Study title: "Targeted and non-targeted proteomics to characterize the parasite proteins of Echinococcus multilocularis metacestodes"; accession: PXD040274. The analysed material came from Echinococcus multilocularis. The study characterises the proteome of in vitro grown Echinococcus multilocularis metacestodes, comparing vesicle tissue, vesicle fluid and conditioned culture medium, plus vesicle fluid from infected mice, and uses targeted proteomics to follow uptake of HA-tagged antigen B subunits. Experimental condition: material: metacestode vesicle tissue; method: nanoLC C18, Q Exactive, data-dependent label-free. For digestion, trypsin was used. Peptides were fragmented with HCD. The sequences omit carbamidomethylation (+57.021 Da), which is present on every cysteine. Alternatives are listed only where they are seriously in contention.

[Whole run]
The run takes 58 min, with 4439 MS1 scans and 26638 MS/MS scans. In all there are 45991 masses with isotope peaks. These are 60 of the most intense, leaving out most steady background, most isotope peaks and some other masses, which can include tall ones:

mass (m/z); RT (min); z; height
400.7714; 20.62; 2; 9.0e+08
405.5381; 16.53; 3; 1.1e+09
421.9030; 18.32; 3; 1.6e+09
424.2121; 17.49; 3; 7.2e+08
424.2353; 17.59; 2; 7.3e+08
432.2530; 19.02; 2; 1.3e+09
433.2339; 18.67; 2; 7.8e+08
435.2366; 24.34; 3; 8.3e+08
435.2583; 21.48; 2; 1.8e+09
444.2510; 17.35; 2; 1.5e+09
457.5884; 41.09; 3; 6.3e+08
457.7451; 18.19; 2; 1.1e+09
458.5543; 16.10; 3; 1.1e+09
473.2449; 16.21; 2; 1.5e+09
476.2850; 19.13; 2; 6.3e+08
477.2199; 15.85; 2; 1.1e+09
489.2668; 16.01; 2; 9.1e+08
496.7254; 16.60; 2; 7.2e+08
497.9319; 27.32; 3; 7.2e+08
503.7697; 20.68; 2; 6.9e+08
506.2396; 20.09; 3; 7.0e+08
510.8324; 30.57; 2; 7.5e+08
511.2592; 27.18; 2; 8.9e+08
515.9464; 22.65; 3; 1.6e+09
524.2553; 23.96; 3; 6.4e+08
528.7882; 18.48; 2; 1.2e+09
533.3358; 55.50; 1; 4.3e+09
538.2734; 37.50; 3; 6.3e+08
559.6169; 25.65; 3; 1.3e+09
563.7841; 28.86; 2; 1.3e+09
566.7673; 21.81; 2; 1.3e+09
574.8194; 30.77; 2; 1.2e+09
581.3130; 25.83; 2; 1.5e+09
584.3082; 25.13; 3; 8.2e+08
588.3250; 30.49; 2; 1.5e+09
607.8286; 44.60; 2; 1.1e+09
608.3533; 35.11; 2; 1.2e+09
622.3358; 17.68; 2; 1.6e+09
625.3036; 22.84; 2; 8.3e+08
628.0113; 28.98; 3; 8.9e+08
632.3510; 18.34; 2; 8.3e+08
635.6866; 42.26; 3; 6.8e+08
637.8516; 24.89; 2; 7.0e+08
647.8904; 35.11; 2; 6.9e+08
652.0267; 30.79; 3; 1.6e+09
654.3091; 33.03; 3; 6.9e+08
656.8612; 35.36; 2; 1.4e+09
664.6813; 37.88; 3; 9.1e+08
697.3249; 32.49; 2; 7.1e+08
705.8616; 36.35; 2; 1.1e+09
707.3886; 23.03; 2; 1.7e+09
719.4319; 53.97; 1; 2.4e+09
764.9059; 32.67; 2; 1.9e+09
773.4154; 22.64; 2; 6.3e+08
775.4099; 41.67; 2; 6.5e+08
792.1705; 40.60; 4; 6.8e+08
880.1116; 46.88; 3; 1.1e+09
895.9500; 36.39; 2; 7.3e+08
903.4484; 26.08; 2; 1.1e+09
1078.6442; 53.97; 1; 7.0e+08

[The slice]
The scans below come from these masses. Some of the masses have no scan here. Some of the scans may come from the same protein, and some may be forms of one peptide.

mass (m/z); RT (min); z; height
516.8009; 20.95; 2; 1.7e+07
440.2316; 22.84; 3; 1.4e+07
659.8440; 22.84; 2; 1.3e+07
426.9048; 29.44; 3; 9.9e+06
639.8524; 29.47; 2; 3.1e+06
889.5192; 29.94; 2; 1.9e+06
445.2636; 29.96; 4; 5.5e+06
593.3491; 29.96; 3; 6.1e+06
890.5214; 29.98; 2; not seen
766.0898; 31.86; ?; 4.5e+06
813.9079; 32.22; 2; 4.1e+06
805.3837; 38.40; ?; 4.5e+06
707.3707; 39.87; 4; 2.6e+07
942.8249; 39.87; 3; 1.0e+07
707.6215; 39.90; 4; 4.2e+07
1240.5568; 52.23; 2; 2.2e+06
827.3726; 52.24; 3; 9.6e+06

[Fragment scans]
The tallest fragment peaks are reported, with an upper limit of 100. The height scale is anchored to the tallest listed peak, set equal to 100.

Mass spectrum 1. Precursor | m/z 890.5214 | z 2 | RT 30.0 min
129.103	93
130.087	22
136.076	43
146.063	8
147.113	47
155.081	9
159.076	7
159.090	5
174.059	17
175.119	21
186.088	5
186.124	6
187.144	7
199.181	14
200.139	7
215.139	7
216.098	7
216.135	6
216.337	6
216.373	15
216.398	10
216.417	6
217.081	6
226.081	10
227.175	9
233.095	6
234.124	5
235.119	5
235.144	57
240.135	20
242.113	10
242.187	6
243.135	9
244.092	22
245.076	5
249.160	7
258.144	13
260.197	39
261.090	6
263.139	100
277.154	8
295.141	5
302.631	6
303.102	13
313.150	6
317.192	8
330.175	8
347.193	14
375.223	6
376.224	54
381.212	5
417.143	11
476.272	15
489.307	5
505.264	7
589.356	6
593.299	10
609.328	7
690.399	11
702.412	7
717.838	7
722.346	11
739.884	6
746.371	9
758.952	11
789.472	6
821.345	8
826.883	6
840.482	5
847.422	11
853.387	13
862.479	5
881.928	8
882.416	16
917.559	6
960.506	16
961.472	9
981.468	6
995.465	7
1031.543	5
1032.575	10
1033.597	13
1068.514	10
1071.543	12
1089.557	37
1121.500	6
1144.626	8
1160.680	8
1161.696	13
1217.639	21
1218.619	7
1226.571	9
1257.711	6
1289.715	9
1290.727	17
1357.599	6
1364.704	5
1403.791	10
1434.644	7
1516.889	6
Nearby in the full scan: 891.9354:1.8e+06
Assignment: VYLIEKDKVTITDLK with an M+2 precursor (almost certain, 99%)
Peak identities:
y1-H2O+ 129.103
y1-NH3+ 130.087
imm(Y) 136.076
y1+ 147.113
a2+ 235.144
y2-H2O+ 242.187
y2+ 260.197
b2+ 263.139
y3+ 375.223
b3+ 376.224
y4+ 476.272
b4+ 489.307
y5+ 589.356
y6+ 690.399
b12++ 702.412
y7+ 789.472
y8+ 917.559
y10+ 1160.680

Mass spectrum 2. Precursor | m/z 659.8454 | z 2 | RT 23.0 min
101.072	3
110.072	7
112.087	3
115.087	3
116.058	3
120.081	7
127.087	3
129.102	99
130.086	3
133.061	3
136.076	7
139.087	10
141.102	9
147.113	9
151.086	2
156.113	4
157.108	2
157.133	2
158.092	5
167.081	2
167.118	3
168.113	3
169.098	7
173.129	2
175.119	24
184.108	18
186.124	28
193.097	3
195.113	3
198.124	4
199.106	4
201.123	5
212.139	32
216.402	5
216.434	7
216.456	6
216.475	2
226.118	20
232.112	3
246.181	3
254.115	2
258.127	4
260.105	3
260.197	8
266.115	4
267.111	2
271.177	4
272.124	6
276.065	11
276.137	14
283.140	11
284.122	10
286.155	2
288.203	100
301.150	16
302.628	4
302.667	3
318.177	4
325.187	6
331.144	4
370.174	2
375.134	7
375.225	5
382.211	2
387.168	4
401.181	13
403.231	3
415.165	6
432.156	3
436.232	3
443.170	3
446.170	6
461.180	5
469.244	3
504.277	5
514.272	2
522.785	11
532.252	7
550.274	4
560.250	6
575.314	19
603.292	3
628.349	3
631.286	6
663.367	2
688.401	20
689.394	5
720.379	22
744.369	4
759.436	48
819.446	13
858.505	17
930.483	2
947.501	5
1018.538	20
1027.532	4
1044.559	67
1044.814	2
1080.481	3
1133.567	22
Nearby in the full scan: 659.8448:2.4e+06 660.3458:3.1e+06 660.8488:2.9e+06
Assignment: GKDCVAIATDLR (almost certain, 99%)
Peak identities:
imm(R-NH3) 112.087
y1-H2O+ 157.108
y1-NH3+ 158.092
b2-H2O+ 168.113
b2-NH3+ 169.098
y1+ 175.119
b2+ 186.124
y2-NH3+ 271.177
b3-H2O+ 283.140
b3-NH3+ 284.122
y2+ 288.203
b3+ 301.150
int. CVA 331.144
int. DCV 375.134
y3+ 403.231
b4-H2O+ 443.170
int. DCVA 446.170
b4+ 461.180
y4+ 504.277
a5+ 532.252
b5+ 560.250
y5+ 575.314
a6+ 603.292
b6+ 631.286
y6+ 688.401
b7+ 744.369
y7+ 759.436
y8+ 858.505
y9+ 1018.538
y10+ 1133.567
Likely co-fragmented peptide: M[Oxidation]KPQVGINGFGR, 2+, precursor 660.35. Ions: b2+ 276.137, y4+ 436.232, y5+ 550.274, y7+ 720.379, y8+ 819.446, y9+ 947.501, y10+ 1044.559

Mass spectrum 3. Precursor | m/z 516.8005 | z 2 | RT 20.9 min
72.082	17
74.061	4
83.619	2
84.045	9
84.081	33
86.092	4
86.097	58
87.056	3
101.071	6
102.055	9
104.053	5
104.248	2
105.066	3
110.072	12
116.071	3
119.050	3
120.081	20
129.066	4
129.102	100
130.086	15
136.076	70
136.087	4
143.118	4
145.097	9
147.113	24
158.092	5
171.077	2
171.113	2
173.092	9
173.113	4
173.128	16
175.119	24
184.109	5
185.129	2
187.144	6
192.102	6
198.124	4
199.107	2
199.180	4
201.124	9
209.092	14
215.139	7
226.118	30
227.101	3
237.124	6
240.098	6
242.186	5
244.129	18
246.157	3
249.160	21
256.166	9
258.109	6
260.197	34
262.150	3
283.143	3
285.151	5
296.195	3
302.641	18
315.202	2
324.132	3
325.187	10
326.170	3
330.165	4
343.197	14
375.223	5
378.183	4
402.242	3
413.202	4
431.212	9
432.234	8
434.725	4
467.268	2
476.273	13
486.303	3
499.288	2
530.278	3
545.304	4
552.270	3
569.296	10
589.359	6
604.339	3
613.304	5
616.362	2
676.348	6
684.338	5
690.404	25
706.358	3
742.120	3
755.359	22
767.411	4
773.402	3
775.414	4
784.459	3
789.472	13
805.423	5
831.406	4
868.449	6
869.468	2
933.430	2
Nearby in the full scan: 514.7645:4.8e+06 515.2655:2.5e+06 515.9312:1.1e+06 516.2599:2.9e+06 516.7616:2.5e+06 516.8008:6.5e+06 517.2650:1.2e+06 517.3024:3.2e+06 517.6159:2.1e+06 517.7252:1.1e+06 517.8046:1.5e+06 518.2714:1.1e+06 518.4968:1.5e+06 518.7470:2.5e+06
Assignment: DKVTITDLK (almost certain, 99%)
Peak identities:
imm(V) 72.082
imm(T) 74.061
imm(K-NH3) 84.081
imm(L/I) 86.097
y1-H2O+ 129.102
y1-NH3+ 130.086
y1+ 147.113
b2-H2O+ 226.118
b2-NH3+ 227.101
y2-H2O+ 242.186
b2+ 244.129
y2+ 260.197
a3+ 315.202
b3-H2O+ 325.187
b3-NH3+ 326.170
int. ITD 330.165
b3+ 343.197
y3+ 375.223
int. TITD 431.212
y4+ 476.273
y5+ 589.359
y6+ 690.404
b7+ 773.402
y7+ 789.472
b8-NH3+ 869.468

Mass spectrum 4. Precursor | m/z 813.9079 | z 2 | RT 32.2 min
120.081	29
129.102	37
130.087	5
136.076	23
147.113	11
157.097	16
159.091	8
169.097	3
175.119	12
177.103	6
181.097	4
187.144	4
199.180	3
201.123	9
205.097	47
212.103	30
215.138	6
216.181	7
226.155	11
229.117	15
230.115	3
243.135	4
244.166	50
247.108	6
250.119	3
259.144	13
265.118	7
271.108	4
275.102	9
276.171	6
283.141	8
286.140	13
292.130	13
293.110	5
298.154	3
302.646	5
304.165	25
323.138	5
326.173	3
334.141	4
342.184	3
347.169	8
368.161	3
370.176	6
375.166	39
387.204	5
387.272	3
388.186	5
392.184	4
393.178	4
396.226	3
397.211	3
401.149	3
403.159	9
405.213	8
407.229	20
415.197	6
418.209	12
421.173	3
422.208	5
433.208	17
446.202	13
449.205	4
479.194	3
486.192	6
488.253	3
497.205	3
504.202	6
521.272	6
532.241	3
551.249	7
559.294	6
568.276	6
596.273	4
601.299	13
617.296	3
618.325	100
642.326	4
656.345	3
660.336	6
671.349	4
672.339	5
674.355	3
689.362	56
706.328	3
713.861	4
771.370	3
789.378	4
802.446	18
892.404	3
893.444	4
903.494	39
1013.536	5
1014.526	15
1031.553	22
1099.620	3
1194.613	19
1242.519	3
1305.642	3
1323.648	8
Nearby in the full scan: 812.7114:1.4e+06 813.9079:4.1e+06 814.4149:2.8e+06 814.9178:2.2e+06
Assignment: FGVEYQTIAPNYPK (highly likely, 90%)
Peak identities:
imm(F) 120.081
y1-H2O+ 129.102
y1-NH3+ 130.087
imm(Y) 136.076
y1+ 147.113
int. GV 157.097
int. AP 169.097
a2+ 177.103
int. TI-CO 187.144
int. VE-CO 201.123
b2+ 205.097
int. PN 212.103
int. TI 215.138
y2-H2O+ 226.155
int. VE 229.117
int. QT 230.115
y2+ 244.166
a3+ 276.171
int. APN 283.141
int. GVE 286.140
int. YQ 292.130
b3+ 304.165
int. PNY 375.166
int. VEY 392.184
int. YQT 393.178
int. IAPN 396.226
int. EYQ-H2O 403.159
a4+ 405.213
y3+ 407.229
b4-H2O+ 415.197
int. EYQ 421.173
b4+ 433.208
int. APNY 446.202
int. GVEY 449.205
y4+ 521.272
a5+ 568.276
b5+ 596.273
y5-NH3+ 601.299
y5+ 618.325
y6-NH3+ 672.339
y6+ 689.362
y7+ 802.446
y8+ 903.494
y9-H2O+ 1013.536
y9-NH3+ 1014.526
y9+ 1031.553
y10+ 1194.613
y11-H2O+ 1305.642
y11+ 1323.648

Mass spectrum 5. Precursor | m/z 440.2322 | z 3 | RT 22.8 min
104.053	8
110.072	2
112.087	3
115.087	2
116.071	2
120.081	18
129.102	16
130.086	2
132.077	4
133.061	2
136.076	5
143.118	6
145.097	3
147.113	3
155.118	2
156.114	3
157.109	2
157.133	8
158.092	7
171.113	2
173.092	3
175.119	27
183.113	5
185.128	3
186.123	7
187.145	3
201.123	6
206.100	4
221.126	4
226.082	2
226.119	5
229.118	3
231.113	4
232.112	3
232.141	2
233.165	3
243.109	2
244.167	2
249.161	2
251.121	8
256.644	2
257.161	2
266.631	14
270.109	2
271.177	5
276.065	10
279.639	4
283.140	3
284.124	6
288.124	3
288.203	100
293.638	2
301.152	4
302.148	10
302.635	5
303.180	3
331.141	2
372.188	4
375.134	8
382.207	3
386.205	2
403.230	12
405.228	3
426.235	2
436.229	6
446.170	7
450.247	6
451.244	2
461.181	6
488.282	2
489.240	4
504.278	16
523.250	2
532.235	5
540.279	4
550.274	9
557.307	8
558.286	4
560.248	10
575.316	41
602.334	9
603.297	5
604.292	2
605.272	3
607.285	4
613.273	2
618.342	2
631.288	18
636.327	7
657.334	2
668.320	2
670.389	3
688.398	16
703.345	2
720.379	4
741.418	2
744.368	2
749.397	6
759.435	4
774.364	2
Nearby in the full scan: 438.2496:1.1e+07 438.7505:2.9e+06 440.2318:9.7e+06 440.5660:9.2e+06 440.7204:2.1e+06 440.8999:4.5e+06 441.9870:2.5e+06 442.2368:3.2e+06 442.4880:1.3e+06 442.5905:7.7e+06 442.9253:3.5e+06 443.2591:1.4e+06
Same neutral mass as scan 2, at another charge and at about the same time. The peaks in common include that scan's b7+, y1+, y2+, y3+, y4+, y5+, y6+ and y7+.
Assignment: GKDCVAIATDLR (almost certain, 99%)
Peak identities:
imm(R-NH3) 112.087
int. VA-CO 143.118
int. AT-CO 145.097
y1-H2O+ 157.109
int. AI-CO 157.133
y1-NH3+ 158.092
int. VA 171.113
int. AT 173.092
y1+ 175.119
int. AI 185.128
b2+ 186.123
int. DL-CO 201.123
int. DL 229.118
y2-NH3+ 271.177
int. DC 276.065
b3-H2O+ 283.140
b3-NH3+ 284.124
y2+ 288.203
b3+ 301.152
int. CVA 331.141
int. DCV 375.134
y3-NH3+ 386.205
y3+ 403.230
int. DCVA 446.170
b4+ 461.181
y4+ 504.278
y5-H2O+ 557.307
y5-NH3+ 558.286
b5+ 560.248
y5+ 575.316
b6-H2O+ 613.273
b6+ 631.288
y6-H2O+ 670.389
y6+ 688.398
y7-H2O+ 741.418
b7+ 744.368
y7+ 759.435
Likely co-fragmented peptide: M[Oxidation]KPQVGINGFGR, 3+, precursor 440.57. Ions: y2+ 232.141, y4+ 436.229, y5+ 550.274, b6+ 657.334, y7+ 720.379

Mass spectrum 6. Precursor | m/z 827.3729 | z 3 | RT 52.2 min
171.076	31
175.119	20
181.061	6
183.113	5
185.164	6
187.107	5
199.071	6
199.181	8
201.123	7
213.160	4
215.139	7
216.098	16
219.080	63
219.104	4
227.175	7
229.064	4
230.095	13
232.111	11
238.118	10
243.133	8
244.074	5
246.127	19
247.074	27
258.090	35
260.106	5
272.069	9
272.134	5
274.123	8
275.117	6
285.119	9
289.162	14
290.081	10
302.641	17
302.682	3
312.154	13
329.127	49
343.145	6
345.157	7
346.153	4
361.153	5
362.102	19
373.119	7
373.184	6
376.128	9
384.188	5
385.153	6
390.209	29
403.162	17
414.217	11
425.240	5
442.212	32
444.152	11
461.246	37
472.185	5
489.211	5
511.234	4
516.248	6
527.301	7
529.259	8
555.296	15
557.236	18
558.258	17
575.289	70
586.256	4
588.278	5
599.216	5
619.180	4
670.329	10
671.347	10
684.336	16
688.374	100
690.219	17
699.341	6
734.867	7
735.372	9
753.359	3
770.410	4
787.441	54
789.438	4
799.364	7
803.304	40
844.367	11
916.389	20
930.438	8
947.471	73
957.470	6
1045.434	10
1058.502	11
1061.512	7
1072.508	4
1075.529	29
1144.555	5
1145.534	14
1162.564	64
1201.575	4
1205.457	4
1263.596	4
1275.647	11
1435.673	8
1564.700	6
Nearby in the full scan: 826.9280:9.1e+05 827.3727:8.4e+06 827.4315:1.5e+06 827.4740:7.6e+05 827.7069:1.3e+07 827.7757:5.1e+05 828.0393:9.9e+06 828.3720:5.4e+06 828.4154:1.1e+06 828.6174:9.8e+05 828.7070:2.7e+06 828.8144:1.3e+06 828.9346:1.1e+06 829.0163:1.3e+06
Assignment: DMDPCALLECISQCVLNATNR (almost certain, 99%)
Peak identities:
y1+ 175.119
int. IS-H2O 183.113
int. VL-CO 185.164
int. LL-CO 199.181
int. IS 201.123
int. VL 213.160
int. LE-CO 215.139
int. SQ 216.098
a2+ 219.080
int. LL 227.175
b2-H2O+ 229.064
int. PC-CO 230.095
int. CV-CO 232.111
int. LE 243.133
int. CI-CO 246.127
b2+ 247.074
int. PC 258.090
int. CV 260.106
int. EC-H2O 272.069
y2-NH3+ 272.134
int. CI 274.123
y2+ 289.162
int. EC 290.081
int. PCA 329.127
int. CIS-H2O 343.145
int. CAL 345.157
int. CIS 361.153
b3+ 362.102
int. DPC 373.119
y3-NH3+ 373.184
int. SQC 376.128
int. LEC-H2O 385.153
y3+ 390.209
int. LEC 403.162
int. PCAL 442.212
int. DPCA 444.152
y4+ 461.246
int. CISQ 489.211
int. LLEC 516.248
y9-H2O++ 529.259
int. PCALL 555.296
y5-NH3+ 558.258
y5+ 575.289
b5+ 619.180
y6-NH3+ 671.347
int. PCALLE 684.336
y6+ 688.374
b6+ 690.219
y7-NH3+ 770.410
y7+ 787.441
b7+ 803.304
b8+ 916.389
y8-NH3+ 930.438
y8+ 947.471
b9+ 1045.434
y9-NH3+ 1058.502
y9+ 1075.529
y10-H2O+ 1144.555
y10-NH3+ 1145.534
y10+ 1162.564
b10+ 1205.457
y11+ 1275.647
y12+ 1435.673

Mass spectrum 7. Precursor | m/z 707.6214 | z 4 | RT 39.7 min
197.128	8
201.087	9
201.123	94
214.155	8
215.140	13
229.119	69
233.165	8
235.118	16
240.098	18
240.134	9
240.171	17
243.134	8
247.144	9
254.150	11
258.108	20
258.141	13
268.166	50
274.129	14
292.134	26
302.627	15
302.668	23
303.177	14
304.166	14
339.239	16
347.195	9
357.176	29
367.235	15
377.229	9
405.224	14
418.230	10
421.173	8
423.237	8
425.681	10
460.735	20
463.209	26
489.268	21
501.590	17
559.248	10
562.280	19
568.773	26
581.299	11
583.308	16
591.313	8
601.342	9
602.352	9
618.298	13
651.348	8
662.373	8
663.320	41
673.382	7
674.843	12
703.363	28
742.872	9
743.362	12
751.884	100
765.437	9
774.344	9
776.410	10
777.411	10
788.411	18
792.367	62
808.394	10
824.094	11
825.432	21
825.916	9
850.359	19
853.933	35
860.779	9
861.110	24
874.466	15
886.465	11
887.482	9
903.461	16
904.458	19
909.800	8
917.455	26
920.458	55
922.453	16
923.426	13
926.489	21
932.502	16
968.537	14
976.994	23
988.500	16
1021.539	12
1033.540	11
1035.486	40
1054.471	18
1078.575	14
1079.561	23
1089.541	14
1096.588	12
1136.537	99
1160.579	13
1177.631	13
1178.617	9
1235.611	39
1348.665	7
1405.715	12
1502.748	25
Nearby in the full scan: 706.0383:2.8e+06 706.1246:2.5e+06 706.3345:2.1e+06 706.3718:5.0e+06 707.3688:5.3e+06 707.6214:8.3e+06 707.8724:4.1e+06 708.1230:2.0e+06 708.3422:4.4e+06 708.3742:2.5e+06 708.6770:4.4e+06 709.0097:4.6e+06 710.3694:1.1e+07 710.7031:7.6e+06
Assignment: VEQLGPHLFVGFPGLVTDKETVCQR with an M+1 precursor (almost certain, 99%)
Peak identities:
a2+ 201.123
b2+ 229.119
int. PH 235.118
int. EQ-H2O 240.098
int. FV 247.144
int. EQ 258.108
int. LGP 268.166
y2+ 303.177
int. FVG 304.166
b3+ 357.176
int. PGLV 367.235
int. LGPH 405.224
y7++ 460.735
y3+ 463.209
y13+++ 501.590
y4+ 562.280
y9++ 568.773
int. PGLVTD 583.308
y10++ 618.298
y5+ 663.320
y11++ 674.843
y12++ 703.363
y13-H2O++ 742.872
y13-NH3++ 743.362
y13++ 751.884
y6-H2O+ 774.344
y6+ 792.367
y22+++ 824.094
y14++ 825.432
y15++ 853.933
b8+ 874.466
b17-H2O++ 887.482
y16++ 903.461
y24+++ 909.800
y7+ 920.458
y17++ 976.994
b9+ 1021.539
y18++ 1033.540
y8+ 1035.486
y9+ 1136.537
b11+ 1177.631
y10+ 1235.611
y11+ 1348.665
y12+ 1405.715
y13+ 1502.748

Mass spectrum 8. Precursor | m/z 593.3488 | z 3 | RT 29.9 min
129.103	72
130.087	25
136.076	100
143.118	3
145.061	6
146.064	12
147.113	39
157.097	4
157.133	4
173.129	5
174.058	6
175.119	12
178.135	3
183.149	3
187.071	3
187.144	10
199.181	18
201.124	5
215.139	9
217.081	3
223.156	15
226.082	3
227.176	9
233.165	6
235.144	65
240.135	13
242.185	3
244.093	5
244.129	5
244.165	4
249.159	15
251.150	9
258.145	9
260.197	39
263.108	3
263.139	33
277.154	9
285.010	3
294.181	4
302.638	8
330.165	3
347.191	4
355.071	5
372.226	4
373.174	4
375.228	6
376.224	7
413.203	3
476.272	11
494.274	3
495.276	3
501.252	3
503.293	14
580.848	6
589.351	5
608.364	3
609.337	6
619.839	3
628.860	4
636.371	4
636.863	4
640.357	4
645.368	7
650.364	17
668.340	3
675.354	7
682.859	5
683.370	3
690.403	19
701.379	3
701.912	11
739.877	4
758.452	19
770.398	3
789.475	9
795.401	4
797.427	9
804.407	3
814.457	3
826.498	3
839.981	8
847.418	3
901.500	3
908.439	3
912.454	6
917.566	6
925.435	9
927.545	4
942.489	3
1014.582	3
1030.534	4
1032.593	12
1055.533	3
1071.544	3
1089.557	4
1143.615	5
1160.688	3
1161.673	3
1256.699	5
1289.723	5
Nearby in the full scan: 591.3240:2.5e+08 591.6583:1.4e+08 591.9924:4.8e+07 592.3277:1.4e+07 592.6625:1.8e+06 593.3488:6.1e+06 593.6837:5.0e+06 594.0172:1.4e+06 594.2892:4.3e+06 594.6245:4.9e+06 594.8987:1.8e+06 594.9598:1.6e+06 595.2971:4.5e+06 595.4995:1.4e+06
Relative to scan 3, this peptide measures about 745.44 Da heavier. Shared peaks include scan 3's y1+, y2+, y3+, y4+, y5+, y6+ and y7+.
Assignment: VYLIEKDKVTITDLK (almost certain, 99%)
Peak identities:
y1-H2O+ 129.103
y1-NH3+ 130.087
imm(Y) 136.076
y1+ 147.113
int. VT-CO 173.129
int. TI-CO 187.144
int. LI-CO 199.181
int. VT 201.124
int. TI 215.139
int. TD 217.081
int. LI 227.176
a2+ 235.144
int. EK-H2O 240.135
y2-H2O+ 242.185
int. KD 244.129
int. YL-CO 249.159
int. EK 258.145
y2+ 260.197
b2+ 263.139
int. YL 277.154
int. ITD 330.165
int. KDK 372.226
int. EKD 373.174
y3+ 375.228
b3+ 376.224
y4+ 476.272
y10++ 580.848
y5+ 589.351
y11++ 645.368
y6+ 690.403
y12++ 701.912
y13++ 758.452
y7+ 789.475
y14++ 839.981
y8+ 917.566
y9-H2O+ 1014.582
y9+ 1032.593
y10+ 1160.688
y11+ 1289.723

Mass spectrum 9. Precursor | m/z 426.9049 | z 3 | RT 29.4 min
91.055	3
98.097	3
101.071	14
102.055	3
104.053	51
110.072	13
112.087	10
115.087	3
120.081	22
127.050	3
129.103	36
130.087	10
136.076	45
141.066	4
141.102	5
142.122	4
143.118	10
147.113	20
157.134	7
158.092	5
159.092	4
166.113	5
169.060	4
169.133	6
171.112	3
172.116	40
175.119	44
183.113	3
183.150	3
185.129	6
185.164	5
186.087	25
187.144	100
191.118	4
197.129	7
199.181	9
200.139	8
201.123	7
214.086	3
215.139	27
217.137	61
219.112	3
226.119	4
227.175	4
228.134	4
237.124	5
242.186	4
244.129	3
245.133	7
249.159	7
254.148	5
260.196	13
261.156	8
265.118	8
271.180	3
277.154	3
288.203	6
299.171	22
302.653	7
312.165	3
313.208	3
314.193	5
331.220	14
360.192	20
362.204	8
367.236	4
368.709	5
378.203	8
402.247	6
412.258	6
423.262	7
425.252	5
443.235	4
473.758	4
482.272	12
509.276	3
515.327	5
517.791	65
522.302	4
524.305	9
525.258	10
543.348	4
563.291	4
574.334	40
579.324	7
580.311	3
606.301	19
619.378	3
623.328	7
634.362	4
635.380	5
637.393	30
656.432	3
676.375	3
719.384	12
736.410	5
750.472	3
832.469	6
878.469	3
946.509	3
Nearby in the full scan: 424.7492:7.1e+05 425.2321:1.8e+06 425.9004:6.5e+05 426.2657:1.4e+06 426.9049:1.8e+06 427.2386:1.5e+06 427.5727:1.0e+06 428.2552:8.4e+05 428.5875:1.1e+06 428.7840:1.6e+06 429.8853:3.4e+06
Assignment: MLANLLYERR (almost certain, 99%)
Peak identities:
imm(E) 102.055
imm(M) 104.053
imm(R-NH3) 112.087
imm(Y) 136.076
y1-NH3+ 158.092
y2++ 166.113
y1+ 175.119
a2+ 217.137
b2+ 245.133
int. LAN 299.171
y4++ 312.165
y2-H2O+ 313.208
y2-NH3+ 314.193
y2+ 331.220
y5-NH3++ 360.192
y5++ 368.709
int. LANL 412.258
y6++ 425.252
y3-NH3+ 443.235
y7-NH3++ 473.758
y7++ 482.272
y8-NH3++ 509.276
y8++ 517.791
y9++ 574.334
y4-NH3+ 606.301
y4+ 623.328
y5-NH3+ 719.384
y5+ 736.410
y6-NH3+ 832.469
y7-NH3+ 946.509

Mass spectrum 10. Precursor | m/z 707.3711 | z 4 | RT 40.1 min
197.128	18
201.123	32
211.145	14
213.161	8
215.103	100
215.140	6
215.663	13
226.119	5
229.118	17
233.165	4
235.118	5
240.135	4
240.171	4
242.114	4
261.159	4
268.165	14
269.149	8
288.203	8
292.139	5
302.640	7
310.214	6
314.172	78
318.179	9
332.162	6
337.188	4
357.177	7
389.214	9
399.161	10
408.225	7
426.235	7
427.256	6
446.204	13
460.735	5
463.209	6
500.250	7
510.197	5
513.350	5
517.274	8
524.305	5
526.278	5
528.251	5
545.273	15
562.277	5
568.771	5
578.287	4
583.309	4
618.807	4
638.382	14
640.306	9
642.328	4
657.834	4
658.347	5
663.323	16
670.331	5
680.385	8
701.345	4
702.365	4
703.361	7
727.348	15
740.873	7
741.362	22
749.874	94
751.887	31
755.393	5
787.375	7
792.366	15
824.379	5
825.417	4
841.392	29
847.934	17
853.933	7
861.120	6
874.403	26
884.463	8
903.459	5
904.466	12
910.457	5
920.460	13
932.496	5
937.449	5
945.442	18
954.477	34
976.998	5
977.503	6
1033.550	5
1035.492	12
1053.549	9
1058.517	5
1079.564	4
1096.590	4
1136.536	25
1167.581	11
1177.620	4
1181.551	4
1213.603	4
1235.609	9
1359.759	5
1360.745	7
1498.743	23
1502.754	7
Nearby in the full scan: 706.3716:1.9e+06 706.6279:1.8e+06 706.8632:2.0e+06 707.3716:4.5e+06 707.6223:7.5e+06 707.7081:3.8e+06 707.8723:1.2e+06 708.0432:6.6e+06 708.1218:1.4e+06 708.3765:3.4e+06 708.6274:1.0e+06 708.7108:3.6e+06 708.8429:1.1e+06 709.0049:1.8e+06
Assignment: VEQLGPHLFVGFPGLVTDKETVCQR (almost certain, 99%)
Peak identities:
a2+ 201.123
b2+ 229.118
int. LGP 268.165
int. GPH 292.139
y5++ 332.162
b3+ 357.177
y7++ 460.735
y3+ 463.209
y4+ 562.277
y9++ 568.771
int. PGLVTD 583.309
y5+ 663.323
y12++ 703.361
y13++ 751.887
y6+ 792.366
y14++ 825.417
y15++ 853.933
y16++ 903.459
y7+ 920.460
y17++ 976.998
y17++ M+1 977.503
y18++ 1033.550
y8+ 1035.492
y9+ 1136.536
b11+ 1177.620
y10+ 1235.609
y13+ 1502.754
Likely co-fragmented peptide: DVVLPVPSFNVLNGGSHAGNK, 3+, precursor 707.71. Ions: b2+ 215.103, b3+ 314.172, y3+ 318.179, y4+ 389.214, b4+ 427.256, b5+ 524.305, y7+ 670.331, y8+ 727.348, y9+ 841.392, y10+ 954.477, y11+ 1053.549, y12+ 1167.581, y15+ 1498.743

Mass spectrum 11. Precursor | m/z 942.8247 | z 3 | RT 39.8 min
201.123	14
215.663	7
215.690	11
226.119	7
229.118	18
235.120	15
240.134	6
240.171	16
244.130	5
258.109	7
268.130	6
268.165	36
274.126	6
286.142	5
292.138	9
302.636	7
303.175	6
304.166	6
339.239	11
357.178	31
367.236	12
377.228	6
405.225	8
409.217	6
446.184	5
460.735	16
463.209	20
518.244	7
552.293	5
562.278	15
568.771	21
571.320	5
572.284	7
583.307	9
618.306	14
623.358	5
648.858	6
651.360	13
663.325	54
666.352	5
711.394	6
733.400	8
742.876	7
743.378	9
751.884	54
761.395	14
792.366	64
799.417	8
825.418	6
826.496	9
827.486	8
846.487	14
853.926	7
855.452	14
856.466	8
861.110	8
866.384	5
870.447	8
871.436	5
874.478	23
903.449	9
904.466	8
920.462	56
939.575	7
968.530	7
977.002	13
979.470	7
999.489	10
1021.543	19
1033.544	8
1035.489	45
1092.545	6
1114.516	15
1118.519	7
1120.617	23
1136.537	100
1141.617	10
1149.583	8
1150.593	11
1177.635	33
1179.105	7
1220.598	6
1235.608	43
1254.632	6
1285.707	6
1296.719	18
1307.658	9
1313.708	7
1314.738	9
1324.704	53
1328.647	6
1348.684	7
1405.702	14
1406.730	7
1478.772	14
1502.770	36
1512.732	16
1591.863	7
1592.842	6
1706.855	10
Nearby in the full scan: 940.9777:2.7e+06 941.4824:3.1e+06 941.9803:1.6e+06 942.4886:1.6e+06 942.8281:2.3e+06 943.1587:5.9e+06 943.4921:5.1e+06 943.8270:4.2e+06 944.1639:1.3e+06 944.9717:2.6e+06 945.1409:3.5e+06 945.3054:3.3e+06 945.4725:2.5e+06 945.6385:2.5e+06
Same neutral mass as scan 10, at another charge and at about the same time. Recurring here: scan 10's y9++, y10+, y13+, y13++, y14++, y15++, y17++ and y18++.
Assignment: VEQLGPHLFVGFPGLVTDKETVCQR (almost certain, 99%)
Peak identities:
a2+ 201.123
b2+ 229.118
int. PH 235.120
int. DK 244.130
int. EQ 258.109
int. LGP 268.165
int. GPH 292.138
y2+ 303.175
int. FVG 304.166
b3+ 357.178
int. PGLV 367.236
int. LGPH 405.225
y3-NH3+ 446.184
y7++ 460.735
y3+ 463.209
y8++ 518.244
b10-NH3++ 552.293
y4+ 562.278
y9++ 568.771
int. PGLVTD 583.307
y10++ 618.306
int. PHLFVG 651.360
y5+ 663.325
a7+ 733.400
y13-H2O++ 742.876
b7-H2O+ 743.378
y13++ 751.884
b7+ 761.395
y6+ 792.366
y14++ 825.418
a8+ 846.487
y15++ 853.926
b8-H2O+ 856.466
b8+ 874.478
y7+ 920.462
y17++ 977.002
b9+ 1021.543
y18++ 1033.544
y8+ 1035.489
y9-H2O+ 1118.519
b10+ 1120.617
y9+ 1136.537
y20++ 1150.593
b11+ 1177.635
y21++ 1179.105
y10+ 1235.608
b12+ 1324.704
y11+ 1348.684
y12+ 1405.702
b14+ 1478.772
y13+ 1502.770
b15+ 1591.863
y15+ 1706.855

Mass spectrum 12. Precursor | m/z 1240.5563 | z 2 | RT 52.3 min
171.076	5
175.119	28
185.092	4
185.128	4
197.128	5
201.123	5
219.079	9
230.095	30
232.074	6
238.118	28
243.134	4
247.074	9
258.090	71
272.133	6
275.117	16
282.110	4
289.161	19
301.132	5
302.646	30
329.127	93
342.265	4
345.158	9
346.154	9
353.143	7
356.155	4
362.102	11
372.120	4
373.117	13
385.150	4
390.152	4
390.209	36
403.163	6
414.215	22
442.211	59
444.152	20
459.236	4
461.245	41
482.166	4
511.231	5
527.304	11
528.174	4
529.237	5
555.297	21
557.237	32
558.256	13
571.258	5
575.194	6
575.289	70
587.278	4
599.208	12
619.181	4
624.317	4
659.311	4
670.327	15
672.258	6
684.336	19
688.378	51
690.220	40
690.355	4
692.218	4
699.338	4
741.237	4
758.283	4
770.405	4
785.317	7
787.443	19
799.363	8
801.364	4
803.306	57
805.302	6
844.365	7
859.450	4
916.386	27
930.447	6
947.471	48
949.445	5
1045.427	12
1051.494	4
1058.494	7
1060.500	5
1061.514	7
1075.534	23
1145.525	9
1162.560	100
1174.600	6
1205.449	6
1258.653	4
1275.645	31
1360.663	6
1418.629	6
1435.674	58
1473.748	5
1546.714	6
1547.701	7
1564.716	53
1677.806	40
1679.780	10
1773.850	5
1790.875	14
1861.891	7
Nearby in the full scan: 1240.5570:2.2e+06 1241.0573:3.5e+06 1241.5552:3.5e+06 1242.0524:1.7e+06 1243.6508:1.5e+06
Same neutral mass as scan 6, in a different charge state and at about the same time. The peaks in common include scan 6's y5+, y6+, y7+, y8+, y9+, y10+, y11+ and y12+.
Assignment: DMDPCALLECISQCVLNATNR (almost certain, 99%)
Peak identities:
y1+ 175.119
int. AL 185.128
int. IS 201.123
a2+ 219.079
int. PC-CO 230.095
int. CA 232.074
int. LE 243.134
b2+ 247.074
int. PC 258.090
y2-NH3+ 272.133
y2+ 289.161
int. PCA 329.127
int. CAL 345.158
b3+ 362.102
int. DPC 373.117
int. LEC-H2O 385.150
y3+ 390.209
int. LEC 403.163
int. PCAL 442.211
int. DPCA 444.152
y4+ 461.245
int. PCALL 555.297
y5-NH3+ 558.256
y5+ 575.289
b5+ 619.181
int. PCALLE 684.336
y6+ 688.378
b6+ 690.220
y7-NH3+ 770.405
y7+ 787.443
b7+ 803.306
b8+ 916.386
y8-NH3+ 930.447
y8+ 947.471
b9+ 1045.427
y18-NH3++ 1051.494
y9-NH3+ 1058.494
y9+ 1075.534
y10-NH3+ 1145.525
y10+ 1162.560
b10+ 1205.449
y11+ 1275.645
y12+ 1435.674
y13-H2O+ 1546.714
y13-NH3+ 1547.701
y13+ 1564.716
y14+ 1677.806
y15-NH3+ 1773.850
y15+ 1790.875

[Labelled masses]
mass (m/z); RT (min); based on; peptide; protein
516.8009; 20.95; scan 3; DKVTITDLK; Proteasome subunit beta (A0A068YL23)
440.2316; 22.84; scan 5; GKDCVAIATDLR; Proteasome subunit beta (A0A068YL23)
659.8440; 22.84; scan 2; GKDCVAIATDLR; Proteasome subunit beta (A0A068YL23)
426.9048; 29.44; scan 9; MLANLLYERR; Proteasome subunit beta (A0A068YL23)
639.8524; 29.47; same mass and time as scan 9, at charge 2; MLANLLYERR; Proteasome subunit beta (A0A068YL23)
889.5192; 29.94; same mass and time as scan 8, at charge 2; VYLIEKDKVTITDLK; Proteasome subunit beta (A0A068YL23)
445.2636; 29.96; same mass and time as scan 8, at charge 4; VYLIEKDKVTITDLK; Proteasome subunit beta (A0A068YL23)
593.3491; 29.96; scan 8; VYLIEKDKVTITDLK; Proteasome subunit beta (A0A068YL23)
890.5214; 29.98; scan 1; VYLIEKDKVTITDLK with an M+2 precursor; Proteasome subunit beta (A0A068YL23)
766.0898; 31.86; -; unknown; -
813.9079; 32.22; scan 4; FGVEYQTIAPNYPK; Proteasome subunit beta (A0A068YL23)
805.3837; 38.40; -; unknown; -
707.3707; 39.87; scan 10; VEQLGPHLFVGFPGLVTDKETVCQR; Proteasome subunit beta (A0A068YL23)
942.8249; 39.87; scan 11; VEQLGPHLFVGFPGLVTDKETVCQR; Proteasome subunit beta (A0A068YL23)
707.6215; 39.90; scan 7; VEQLGPHLFVGFPGLVTDKETVCQR with an M+1 precursor; Proteasome subunit beta (A0A068YL23)
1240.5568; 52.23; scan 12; DMDPCALLECISQCVLNATNR; Proteasome subunit beta (A0A068YL23)
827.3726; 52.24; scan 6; DMDPCALLECISQCVLNATNR; Proteasome subunit beta (A0A068YL23)

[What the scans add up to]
- Scans 1, 2, 3, 4, 5, 6, 7, 8, 9, 10, 11 and 12: 7 peptides of Proteasome subunit beta (EmuJ_001064900, A0A068YL23). These scans cover residues 16-66, 90-99, 157-177 and 187-201 of its 205 residues.